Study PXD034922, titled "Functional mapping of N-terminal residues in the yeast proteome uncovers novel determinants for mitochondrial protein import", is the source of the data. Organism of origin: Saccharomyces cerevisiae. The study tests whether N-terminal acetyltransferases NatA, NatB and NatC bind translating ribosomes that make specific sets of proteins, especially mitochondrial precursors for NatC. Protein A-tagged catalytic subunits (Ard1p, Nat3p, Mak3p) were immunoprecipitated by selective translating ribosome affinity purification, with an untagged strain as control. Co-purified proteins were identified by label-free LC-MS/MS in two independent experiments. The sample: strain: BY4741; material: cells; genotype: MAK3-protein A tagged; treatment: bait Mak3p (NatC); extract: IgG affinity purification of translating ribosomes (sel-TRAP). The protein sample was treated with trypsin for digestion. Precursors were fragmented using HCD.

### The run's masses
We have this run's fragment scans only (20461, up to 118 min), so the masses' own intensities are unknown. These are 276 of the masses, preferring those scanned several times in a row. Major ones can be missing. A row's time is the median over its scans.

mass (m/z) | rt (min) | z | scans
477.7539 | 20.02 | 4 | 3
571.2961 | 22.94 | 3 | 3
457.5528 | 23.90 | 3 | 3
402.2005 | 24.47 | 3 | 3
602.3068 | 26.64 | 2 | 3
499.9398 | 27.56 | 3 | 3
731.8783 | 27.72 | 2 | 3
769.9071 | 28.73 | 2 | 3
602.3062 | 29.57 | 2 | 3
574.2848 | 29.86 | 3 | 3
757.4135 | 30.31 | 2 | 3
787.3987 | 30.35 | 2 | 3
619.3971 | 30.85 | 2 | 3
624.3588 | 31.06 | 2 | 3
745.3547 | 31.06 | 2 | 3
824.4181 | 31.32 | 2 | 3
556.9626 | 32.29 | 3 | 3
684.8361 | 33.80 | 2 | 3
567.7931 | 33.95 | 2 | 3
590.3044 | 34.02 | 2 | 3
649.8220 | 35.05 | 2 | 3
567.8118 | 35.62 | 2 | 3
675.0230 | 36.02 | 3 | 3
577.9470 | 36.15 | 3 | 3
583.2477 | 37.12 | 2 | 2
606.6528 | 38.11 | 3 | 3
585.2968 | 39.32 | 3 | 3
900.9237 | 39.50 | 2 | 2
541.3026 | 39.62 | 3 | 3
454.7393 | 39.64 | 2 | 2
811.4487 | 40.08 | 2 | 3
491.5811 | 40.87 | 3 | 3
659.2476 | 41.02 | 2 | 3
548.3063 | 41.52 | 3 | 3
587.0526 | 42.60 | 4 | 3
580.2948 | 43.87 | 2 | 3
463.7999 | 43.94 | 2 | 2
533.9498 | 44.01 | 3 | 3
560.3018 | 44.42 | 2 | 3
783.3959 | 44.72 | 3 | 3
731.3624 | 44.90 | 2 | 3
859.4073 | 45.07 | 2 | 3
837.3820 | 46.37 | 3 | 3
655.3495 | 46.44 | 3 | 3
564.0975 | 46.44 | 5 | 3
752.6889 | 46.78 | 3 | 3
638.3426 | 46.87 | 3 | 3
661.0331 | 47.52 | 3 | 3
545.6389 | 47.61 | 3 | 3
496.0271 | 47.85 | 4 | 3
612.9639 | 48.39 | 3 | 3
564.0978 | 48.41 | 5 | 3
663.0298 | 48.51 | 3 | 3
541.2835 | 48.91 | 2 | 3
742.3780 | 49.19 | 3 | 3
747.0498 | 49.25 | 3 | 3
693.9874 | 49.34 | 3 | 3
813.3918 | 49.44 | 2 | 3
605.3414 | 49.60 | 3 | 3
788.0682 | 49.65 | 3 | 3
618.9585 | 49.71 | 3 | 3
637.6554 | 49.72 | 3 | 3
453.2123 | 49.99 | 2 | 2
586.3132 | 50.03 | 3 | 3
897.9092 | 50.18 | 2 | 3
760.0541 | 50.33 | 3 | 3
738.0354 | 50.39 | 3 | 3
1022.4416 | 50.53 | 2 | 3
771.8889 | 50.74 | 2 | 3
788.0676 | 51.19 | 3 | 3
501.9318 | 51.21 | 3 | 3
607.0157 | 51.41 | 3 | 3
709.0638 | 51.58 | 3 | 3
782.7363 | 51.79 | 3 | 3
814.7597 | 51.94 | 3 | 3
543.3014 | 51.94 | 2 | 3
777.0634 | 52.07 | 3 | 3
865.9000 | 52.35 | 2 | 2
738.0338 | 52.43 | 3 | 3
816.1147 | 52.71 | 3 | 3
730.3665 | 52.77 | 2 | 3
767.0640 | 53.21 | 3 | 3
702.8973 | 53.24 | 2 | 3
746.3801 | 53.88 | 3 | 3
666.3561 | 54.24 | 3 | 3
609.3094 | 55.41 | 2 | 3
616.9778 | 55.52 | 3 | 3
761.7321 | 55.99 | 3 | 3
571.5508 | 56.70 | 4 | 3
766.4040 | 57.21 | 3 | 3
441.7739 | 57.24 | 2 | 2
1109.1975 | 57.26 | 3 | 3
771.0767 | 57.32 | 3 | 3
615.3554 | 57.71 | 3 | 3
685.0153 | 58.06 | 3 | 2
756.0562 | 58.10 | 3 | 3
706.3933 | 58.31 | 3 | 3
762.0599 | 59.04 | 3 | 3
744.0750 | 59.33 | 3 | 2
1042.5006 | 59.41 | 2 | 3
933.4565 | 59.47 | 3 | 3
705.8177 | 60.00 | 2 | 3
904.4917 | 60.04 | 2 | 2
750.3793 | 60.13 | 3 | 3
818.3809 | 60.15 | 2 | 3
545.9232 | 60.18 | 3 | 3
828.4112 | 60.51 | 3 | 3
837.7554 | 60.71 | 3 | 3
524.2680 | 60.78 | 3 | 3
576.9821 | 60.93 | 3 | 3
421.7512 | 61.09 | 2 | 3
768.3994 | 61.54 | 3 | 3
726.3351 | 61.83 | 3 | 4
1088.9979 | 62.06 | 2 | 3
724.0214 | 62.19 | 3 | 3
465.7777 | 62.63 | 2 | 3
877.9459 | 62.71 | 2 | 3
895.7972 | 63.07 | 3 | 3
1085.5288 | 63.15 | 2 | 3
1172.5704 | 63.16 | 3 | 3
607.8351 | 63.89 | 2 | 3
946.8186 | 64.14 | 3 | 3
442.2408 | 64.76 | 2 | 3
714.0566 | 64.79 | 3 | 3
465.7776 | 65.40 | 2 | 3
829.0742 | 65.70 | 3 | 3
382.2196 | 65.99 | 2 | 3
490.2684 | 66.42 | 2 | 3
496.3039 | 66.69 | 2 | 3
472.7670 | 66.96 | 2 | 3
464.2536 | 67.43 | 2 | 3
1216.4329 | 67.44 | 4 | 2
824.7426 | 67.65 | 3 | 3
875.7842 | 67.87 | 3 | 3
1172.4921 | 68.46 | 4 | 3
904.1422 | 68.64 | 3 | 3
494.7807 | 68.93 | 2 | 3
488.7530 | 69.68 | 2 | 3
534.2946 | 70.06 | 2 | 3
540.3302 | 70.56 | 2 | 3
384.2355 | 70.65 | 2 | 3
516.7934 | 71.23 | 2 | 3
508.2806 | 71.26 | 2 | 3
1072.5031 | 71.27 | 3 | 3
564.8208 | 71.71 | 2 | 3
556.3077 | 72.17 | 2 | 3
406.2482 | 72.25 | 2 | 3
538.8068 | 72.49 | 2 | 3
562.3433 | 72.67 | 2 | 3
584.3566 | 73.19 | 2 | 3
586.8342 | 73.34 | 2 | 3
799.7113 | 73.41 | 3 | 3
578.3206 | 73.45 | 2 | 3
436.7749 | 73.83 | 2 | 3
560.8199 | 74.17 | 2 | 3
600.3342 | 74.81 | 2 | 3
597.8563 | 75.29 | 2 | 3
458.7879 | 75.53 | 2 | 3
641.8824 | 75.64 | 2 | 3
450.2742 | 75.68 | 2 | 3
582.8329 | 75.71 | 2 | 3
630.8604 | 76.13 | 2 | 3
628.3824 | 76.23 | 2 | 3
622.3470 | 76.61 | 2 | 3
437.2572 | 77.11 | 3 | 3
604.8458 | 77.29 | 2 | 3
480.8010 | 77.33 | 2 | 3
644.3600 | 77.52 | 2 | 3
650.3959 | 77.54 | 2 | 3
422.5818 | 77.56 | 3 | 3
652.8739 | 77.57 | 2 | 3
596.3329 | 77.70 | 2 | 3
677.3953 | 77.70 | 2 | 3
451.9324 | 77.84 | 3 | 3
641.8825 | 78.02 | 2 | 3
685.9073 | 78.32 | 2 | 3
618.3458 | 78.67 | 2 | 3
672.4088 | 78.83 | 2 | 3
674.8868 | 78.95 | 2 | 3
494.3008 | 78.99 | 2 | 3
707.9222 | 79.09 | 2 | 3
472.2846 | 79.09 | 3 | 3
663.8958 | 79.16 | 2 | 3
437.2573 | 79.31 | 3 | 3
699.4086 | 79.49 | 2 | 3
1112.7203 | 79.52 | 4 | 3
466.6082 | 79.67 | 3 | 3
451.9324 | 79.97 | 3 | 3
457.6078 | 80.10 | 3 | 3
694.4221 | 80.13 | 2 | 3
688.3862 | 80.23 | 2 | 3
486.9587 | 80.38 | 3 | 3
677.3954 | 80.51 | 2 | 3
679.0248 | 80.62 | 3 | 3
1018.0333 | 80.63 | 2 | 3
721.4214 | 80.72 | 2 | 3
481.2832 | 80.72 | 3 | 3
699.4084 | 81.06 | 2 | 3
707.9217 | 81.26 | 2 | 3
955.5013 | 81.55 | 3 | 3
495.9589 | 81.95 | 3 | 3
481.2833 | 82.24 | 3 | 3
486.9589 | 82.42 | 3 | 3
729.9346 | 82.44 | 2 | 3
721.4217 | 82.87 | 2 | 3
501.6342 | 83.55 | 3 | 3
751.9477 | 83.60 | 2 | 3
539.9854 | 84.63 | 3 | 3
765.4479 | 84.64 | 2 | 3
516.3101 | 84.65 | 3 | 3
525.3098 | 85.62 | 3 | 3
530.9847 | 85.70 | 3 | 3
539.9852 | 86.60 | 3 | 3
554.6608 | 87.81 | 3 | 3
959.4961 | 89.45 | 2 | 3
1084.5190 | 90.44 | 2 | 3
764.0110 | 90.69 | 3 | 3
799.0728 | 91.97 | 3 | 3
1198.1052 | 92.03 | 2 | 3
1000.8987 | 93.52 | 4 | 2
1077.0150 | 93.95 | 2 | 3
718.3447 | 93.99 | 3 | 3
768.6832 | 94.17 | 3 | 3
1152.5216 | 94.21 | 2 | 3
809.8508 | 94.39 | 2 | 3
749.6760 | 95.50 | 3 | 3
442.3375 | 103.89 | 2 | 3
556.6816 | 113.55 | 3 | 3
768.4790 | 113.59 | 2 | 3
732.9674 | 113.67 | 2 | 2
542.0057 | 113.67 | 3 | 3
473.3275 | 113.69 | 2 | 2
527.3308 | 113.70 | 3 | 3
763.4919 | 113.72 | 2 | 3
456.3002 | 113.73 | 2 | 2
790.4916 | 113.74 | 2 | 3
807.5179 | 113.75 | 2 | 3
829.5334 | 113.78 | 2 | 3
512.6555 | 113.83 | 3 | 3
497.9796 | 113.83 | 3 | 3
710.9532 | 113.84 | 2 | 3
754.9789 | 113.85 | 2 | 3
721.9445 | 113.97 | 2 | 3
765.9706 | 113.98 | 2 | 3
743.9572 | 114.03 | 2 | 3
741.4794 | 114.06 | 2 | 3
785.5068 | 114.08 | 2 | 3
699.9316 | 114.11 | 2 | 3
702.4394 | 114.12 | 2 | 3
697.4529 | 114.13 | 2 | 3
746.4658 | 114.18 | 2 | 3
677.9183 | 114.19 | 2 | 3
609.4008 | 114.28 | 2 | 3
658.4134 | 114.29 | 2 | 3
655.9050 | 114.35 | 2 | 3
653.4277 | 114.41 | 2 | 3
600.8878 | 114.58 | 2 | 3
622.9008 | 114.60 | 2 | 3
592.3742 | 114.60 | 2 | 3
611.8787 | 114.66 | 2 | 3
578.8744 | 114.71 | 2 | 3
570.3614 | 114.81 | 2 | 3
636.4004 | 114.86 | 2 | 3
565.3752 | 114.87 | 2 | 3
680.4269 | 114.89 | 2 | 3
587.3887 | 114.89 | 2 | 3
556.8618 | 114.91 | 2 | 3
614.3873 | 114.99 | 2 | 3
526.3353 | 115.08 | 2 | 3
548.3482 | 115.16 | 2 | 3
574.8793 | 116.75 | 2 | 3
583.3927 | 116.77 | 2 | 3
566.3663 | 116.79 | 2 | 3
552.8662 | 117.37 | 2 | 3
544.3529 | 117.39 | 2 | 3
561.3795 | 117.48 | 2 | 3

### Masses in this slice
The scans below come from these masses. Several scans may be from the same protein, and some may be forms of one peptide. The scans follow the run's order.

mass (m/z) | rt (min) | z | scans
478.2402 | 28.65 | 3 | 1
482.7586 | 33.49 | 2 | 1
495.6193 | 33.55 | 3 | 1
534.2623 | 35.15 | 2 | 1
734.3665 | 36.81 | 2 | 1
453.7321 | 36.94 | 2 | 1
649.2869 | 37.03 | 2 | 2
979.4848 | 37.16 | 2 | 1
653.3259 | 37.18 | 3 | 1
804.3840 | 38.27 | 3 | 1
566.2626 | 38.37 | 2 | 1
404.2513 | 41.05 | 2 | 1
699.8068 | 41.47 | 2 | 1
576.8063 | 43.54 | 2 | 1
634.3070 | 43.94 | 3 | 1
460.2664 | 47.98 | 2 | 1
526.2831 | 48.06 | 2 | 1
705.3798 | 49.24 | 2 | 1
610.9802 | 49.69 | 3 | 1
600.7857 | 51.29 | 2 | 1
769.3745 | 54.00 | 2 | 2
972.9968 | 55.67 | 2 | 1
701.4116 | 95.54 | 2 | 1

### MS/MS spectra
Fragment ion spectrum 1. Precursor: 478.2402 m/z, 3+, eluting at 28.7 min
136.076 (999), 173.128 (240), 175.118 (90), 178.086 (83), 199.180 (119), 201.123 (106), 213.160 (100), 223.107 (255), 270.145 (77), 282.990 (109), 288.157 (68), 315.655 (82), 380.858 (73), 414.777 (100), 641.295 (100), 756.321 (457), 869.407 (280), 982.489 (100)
Sequence: YSSIIIDEAHER (0.90)
Fragment annotation:
136.076	imm(Y)
756.321	y6
869.407	y7
223.107	a2
173.128	int. SI-CO
201.123	int. SI
982.489	y8
641.295	y5
175.118	y1

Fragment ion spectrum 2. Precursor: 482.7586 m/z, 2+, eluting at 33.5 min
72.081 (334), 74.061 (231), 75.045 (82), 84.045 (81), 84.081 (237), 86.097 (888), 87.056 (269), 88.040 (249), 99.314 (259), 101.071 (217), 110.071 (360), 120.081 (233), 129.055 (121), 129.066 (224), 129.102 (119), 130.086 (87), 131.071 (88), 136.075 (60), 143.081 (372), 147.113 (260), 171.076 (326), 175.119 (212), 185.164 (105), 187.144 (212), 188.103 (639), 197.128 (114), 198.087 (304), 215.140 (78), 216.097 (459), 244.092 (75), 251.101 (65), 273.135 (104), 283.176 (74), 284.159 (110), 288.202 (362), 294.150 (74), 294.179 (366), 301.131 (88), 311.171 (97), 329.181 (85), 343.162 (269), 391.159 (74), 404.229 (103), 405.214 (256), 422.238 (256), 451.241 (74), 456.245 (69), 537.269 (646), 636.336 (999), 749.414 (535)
Sequence: NTLVDQFK (0.99)
Fragment annotation:
636.336	y5
86.097	imm(L/I)
537.269	y4
188.103	a2
749.414	y6
216.097	b2
294.179	y2
72.081	imm(V)
198.087	b2-H2O
87.056	a1
343.162	int. VDQ
147.113	y1
405.214	y3-NH3
422.238	y3
88.040	imm(D)
84.081	imm(K-NH3)
120.081	imm(F)
74.061	imm(T)
101.071	imm(Q)
187.144	int. TL-CO
129.102	y1-H2O
197.128	int. TL-H2O
404.229	y3-H2O
311.171	b3-H2O
130.086	y1-NH3
329.181	b3
84.045	imm(Q-NH3)
215.140	int. TL
244.092	int. DQ
391.159	int. DQF
456.245	int. LVDQ

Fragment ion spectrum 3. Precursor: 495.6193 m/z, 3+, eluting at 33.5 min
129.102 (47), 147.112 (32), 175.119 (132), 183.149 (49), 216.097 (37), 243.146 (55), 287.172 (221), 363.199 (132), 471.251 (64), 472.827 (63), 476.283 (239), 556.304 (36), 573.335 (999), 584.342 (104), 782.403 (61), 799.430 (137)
Sequence: NKVEITNLPLSTR (0.99)
Fragment annotation:
573.335	y5
476.283	y4
287.172	y5^2+
799.430	b7
363.199	y3
175.119	y1
584.342	b5
782.403	b7-NH3
243.146	b2
216.097	int. TN
556.304	y5-NH3

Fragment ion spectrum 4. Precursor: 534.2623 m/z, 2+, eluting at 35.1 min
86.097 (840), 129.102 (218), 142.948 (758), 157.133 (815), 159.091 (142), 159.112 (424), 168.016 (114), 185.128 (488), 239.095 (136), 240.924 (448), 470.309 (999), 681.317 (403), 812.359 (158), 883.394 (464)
Sequence: ALAMDVEYR (0.90)
Fragment annotation:
86.097	imm(L/I)
157.133	a2
185.128	b2
883.394	y7
681.317	y5
812.359	y6

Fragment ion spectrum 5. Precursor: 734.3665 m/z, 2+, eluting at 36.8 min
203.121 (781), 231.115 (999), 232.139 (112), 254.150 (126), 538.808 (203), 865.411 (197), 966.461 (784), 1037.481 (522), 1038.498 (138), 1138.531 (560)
Sequence: MVVTATGDNTFVGR (0.90)
Fragment annotation:
231.115	b2
966.461	y9
203.121	a2
1138.531	y11
1037.481	y10
865.411	y8
232.139	y2

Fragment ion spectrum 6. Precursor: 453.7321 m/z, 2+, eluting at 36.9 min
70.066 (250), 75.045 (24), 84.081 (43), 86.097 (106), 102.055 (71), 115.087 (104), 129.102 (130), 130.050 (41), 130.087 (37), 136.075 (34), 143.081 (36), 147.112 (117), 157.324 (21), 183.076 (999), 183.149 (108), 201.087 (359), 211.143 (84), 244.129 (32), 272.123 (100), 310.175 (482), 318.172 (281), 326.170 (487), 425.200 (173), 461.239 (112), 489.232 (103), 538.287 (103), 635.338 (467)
Sequence: [Acetyl]-SAAPLDYK (0.99)
Fragment annotation:
183.076	b2-H2O
326.170	int. PLD
310.175	y2
635.338	y5
201.087	b2
318.172	y5^2+
70.066	imm(P)
425.200	y3
129.102	y1-H2O
147.112	y1
183.149	int. PL-CO
86.097	imm(L/I)
115.087	int. AA-CO
538.287	y4
489.232	int. PLDY
272.123	b3
211.143	int. PL
102.055	a1
84.081	imm(K-NH3)
130.050	b1
130.087	y1-NH3
143.081	int. AA
136.075	imm(Y)
244.129	a3

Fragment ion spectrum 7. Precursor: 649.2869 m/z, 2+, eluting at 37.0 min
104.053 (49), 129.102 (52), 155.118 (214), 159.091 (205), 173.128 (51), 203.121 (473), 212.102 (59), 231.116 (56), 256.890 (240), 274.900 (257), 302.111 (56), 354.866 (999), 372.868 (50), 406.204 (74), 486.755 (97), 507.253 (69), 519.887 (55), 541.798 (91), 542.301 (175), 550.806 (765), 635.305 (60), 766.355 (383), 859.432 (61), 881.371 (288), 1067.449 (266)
Sequence: VMWDMQTGSSR (0.99)
Fragment annotation:
203.121	a2
766.355	y7
881.371	y8
1067.449	y9
159.091	imm(W)
406.204	y4
507.253	y5
635.305	y6
231.116	b2
104.053	imm(M)

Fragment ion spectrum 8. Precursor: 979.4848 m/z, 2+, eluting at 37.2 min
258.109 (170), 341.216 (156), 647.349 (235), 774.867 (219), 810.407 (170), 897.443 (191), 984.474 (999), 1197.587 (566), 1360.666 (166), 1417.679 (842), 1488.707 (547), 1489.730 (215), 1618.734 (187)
Sequence: VLQEAGYNVSSYGTGSAVR (0.99)
Fragment annotation:
984.474	y10
1417.679	y14
1197.587	y12
1488.707	y15
647.349	y7
897.443	y9
258.109	int. QE
810.407	y8
1360.666	y13
341.216	b3

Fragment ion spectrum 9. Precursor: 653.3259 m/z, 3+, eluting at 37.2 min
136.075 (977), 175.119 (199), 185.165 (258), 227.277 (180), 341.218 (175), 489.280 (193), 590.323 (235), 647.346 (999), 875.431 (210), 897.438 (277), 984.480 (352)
Same neutral mass as scan 8, at another charge and at about the same time. The peaks in common include scan 8's b3, y7, y9 and y10.
Sequence: VLQEAGYNVSSYGTGSAVR (0.90)
Fragment annotation:
647.346	y7
136.075	imm(Y)
984.480	y10
897.438	y9
185.165	a2
590.323	y6
875.431	b8
175.119	y1
489.280	y5
341.218	b3

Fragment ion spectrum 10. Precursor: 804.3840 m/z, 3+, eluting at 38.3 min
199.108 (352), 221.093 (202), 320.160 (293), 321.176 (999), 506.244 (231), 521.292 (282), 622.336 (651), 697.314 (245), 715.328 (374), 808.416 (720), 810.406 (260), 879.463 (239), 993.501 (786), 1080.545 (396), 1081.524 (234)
Sequence: TPSPSSSALNSSNTSNAWTTVSSK (0.90)
Fragment annotation:
321.176	y3
993.501	y9
808.416	y7
622.336	y6
1080.545	y10
715.328	b8
199.108	b2
521.292	y5
810.406	b9-H2O
697.314	b8-H2O
879.463	y8

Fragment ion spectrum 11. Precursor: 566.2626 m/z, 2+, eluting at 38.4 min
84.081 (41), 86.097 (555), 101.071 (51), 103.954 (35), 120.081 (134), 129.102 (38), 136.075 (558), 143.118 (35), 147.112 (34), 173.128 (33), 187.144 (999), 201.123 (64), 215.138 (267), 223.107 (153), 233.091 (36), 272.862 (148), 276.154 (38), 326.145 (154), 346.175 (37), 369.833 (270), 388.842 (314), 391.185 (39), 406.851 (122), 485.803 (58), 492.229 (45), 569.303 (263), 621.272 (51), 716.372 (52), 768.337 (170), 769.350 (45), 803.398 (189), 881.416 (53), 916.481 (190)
Sequence: YSLFETDEK (0.99)
Fragment annotation:
136.075	imm(Y)
86.097	imm(L/I)
768.337	y6
223.107	a2
120.081	imm(F)
881.416	y7
621.272	y5
492.229	y4
84.081	imm(K-NH3)
391.185	y3
129.102	y1-H2O
276.154	y2
346.175	b3-H2O
233.091	b2-H2O
147.112	y1

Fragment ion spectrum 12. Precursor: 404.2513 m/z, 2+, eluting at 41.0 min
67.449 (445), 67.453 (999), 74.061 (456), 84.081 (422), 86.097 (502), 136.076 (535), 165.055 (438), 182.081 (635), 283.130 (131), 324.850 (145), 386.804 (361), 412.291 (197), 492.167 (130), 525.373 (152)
Sequence: KGLLLTY (0.98)
Fragment annotation:
182.081	y1
136.076	imm(Y)
86.097	imm(L/I)
74.061	imm(T)
84.081	imm(K-NH3)
412.291	b4
525.373	b5
283.130	y2

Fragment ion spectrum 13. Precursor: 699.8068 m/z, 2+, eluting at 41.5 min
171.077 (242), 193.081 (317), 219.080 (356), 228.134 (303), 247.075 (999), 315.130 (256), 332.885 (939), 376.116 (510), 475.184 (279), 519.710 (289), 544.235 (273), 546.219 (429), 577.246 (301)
Sequence: DMEVAVASASSSASS (0.90)
Fragment annotation:
247.075	b2
376.116	b3
546.219	b5
219.080	a2
193.081	y2
475.184	b4

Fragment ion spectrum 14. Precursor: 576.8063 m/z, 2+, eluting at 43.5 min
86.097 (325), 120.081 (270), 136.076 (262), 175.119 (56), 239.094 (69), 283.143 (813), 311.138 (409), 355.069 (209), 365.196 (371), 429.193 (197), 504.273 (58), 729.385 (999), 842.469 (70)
Sequence: FYIPQEISR (0.99)
Fragment annotation:
729.385	y6
283.143	a2
311.138	b2
365.196	y6^2+
86.097	imm(L/I)
120.081	imm(F)
136.076	imm(Y)
842.469	y7
504.273	y4
175.119	y1

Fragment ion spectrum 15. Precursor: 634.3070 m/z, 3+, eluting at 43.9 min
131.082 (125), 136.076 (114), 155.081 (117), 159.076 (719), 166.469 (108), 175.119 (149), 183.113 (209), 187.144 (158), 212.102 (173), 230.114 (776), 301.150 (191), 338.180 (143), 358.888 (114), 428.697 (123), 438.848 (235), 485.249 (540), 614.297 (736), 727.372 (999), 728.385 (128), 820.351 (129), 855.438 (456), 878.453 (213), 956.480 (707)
Sequence: TGAATAAENSATQLEFYR (0.99)
Fragment annotation:
727.372	y5
230.114	b3
614.297	y4
159.076	b2
956.480	y7
485.249	y3
855.438	y6
301.150	b4
212.102	b3-H2O
175.119	y1
338.180	y2
131.082	a2
136.076	imm(Y)

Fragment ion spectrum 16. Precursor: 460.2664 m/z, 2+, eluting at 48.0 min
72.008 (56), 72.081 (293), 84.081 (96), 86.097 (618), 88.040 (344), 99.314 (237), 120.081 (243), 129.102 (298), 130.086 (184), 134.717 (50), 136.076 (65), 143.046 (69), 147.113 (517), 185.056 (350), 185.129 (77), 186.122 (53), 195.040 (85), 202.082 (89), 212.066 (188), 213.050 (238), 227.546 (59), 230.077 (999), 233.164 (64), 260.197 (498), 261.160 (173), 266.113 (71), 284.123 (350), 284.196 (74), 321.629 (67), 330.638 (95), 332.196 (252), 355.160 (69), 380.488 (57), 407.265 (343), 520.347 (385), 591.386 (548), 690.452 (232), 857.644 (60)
Sequence: DNVALFLK (0.99)
Fragment annotation:
230.077	b2
86.097	imm(L/I)
591.386	y5
147.113	y1
260.197	y2
520.347	y4
88.040	a1
407.265	y3
129.102	y1-H2O
72.081	imm(V)
332.196	int. ALF
120.081	imm(F)
213.050	b2-NH3
690.452	y6
212.066	b2-H2O
130.086	y1-NH3
261.160	int. LF
84.081	imm(K-NH3)
202.082	a2
185.129	int. AL
284.196	int. VAL
233.164	int. LF-CO

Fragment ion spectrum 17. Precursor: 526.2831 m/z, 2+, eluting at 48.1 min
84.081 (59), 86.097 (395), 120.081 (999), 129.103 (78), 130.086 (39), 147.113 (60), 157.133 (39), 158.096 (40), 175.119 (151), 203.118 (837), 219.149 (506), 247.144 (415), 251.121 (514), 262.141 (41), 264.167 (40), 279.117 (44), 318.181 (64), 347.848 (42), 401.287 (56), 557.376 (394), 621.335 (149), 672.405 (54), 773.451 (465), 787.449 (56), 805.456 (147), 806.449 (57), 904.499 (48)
Sequence: FMTDGVLLR (0.99)
Fragment annotation:
120.081	imm(F)
251.121	a2
773.451	y7
86.097	imm(L/I)
557.376	y5
175.119	y1
401.287	y3
672.405	y6
904.499	y8
279.117	b2

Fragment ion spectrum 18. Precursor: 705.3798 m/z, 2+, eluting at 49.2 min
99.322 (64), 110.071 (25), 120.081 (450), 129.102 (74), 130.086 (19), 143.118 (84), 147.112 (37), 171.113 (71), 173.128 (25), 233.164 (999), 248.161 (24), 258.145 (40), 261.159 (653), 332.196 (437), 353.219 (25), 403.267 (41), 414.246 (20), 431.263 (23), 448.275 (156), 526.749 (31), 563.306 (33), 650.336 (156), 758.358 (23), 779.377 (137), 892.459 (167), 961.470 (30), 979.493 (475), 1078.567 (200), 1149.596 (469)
Sequence: FIAVSLESDSLTK (0.99)
Fragment annotation:
233.164	a2
261.159	b2
979.493	y9
1149.596	y11
120.081	imm(F)
332.196	b3
1078.567	y10
892.459	y8
448.275	y4
650.336	y6
779.377	y7
143.118	int. AV-CO
129.102	y1-H2O
171.113	int. AV
403.267	a4
258.145	int. AVS
147.112	y1
563.306	y5
248.161	y2
431.263	b4
130.086	y1-NH3

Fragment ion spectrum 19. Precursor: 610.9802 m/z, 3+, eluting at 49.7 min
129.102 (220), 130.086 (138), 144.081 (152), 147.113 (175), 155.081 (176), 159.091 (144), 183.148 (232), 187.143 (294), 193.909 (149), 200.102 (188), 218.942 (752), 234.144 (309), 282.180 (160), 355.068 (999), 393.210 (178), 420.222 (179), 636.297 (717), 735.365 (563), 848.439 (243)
Sequence: QAPIAANESTIVSEWSK (0.90)
Fragment annotation:
636.297	y5
735.365	y6
234.144	y2
129.102	y1-H2O
200.102	b2
420.222	y3
393.210	b4-NH3
147.113	y1
282.180	int. API
159.091	imm(W)
130.086	y1-NH3

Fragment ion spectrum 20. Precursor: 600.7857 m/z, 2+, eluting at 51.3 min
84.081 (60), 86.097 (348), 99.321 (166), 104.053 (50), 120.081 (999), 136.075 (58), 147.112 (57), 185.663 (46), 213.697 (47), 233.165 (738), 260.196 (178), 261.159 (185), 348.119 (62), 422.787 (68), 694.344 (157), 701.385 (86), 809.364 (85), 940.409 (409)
Sequence: FLMDTMSDLK (0.99)
Fragment annotation:
120.081	imm(F)
233.165	a2
940.409	y8
86.097	imm(L/I)
261.159	b2
260.196	y2
694.344	y6
809.364	y7
348.119	int. MDT
84.081	imm(K-NH3)
147.112	y1
104.053	imm(M)

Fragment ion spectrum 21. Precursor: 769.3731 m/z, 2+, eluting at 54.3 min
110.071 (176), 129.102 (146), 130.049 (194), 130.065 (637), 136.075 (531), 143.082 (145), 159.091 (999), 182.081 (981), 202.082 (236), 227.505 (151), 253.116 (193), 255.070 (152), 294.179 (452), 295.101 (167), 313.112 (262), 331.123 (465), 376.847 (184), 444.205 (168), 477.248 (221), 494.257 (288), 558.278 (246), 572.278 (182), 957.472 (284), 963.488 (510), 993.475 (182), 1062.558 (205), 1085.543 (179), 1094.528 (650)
Sequence: [Acetyl]-SSNLTEEQIAEFK (0.99)
Fragment annotation:
1094.528	y9
331.123	b3
294.179	y2
494.257	y4
313.112	b3-H2O
130.049	b1
993.475	y8
444.205	b4
129.102	y1-H2O

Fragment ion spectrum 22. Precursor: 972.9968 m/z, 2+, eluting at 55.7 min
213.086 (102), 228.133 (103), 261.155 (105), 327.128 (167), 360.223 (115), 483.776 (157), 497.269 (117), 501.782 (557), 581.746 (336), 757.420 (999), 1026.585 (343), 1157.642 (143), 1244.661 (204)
Sequence: INPDNFSMGIVPNSVVNK (0.90)
Fragment annotation:
757.420	y7
1026.585	y10
1244.661	y12
327.128	int. NPD
1157.642	y11
497.269	int. PNSVV
360.223	y3
261.155	y2
228.133	b2
213.086	int. PD

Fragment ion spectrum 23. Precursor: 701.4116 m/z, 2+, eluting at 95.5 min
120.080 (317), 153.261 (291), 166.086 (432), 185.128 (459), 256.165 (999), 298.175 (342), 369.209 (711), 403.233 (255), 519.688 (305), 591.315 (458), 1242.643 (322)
Sequence: ALAIFVPVPSLAGF (0.80) or none of these (0.20)
Fragment annotation:
256.165	b3
185.128	b2
591.315	y6
166.086	y1
298.175	int. PSL
120.080	imm(F)

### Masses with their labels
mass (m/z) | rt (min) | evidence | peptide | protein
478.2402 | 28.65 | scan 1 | YSSIIIDEAHER | ECM16
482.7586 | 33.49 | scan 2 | NTLVDQFK | PUF3
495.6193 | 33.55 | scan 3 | NKVEITNLPLSTR | YLR419W
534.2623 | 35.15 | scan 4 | ALAMDVEYR | TAF6
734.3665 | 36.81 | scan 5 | MVVTATGDNTFVGR | PMA1 (or a close relative)
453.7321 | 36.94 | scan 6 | [Acetyl]-SAAPLDYK | IMD4
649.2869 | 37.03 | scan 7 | VMWDMQTGSSR | PUB1
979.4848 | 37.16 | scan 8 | VLQEAGYNVSSYGTGSAVR | SSU72
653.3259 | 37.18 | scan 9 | VLQEAGYNVSSYGTGSAVR | SSU72
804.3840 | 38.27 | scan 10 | TPSPSSSALNSSNTSNAWTTVSSK | SYH1
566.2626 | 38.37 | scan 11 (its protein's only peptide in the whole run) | YSLFETDEK | CTK2 (rests on one peptide)
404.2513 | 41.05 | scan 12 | KGLLLTY | ECM16
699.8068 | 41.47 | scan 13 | DMEVAVASASSSASS | VPH1
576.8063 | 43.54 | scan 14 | FYIPQEISR | VPH1
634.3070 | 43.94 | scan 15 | TGAATAAENSATQLEFYR | DCP1
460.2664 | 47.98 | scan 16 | DNVALFLK | CCR4
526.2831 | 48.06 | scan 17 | FMTDGVLLR | ECM16
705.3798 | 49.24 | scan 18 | FIAVSLESDSLTK | XRN1
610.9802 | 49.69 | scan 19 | QAPIAANESTIVSEWSK | NUG1
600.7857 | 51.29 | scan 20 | FLMDTMSDLK | SGD1
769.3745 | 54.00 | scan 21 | [Acetyl]-SSNLTEEQIAEFK | CMD1
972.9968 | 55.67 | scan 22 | INPDNFSMGIVPNSVVNK | DCP1
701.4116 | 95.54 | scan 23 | ALAIFVPVPSLAGF (uncertain) | RPS7A, if the peptide is right

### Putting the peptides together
- Scans 1, 12 and 17: 3 peptides of Probable ATP-dependent RNA helicase DHR1 (ECM16, Q04217). These scans cover residues 491-499, 510-521 and 1184-1190 of its 1267 residues.
- Scans 13 and 14: 2 peptides of V-type proton ATPase subunit a, vacuolar isoform (VPH1, P32563). These scans cover residues 19-27 and 826-840 of its 840 residues.
- Scans 15 and 22: 2 peptides of mRNA-decapping enzyme subunit 1 (DCP1, Q12517). These scans cover residues 2-19 and 148-165 of its 231 residues.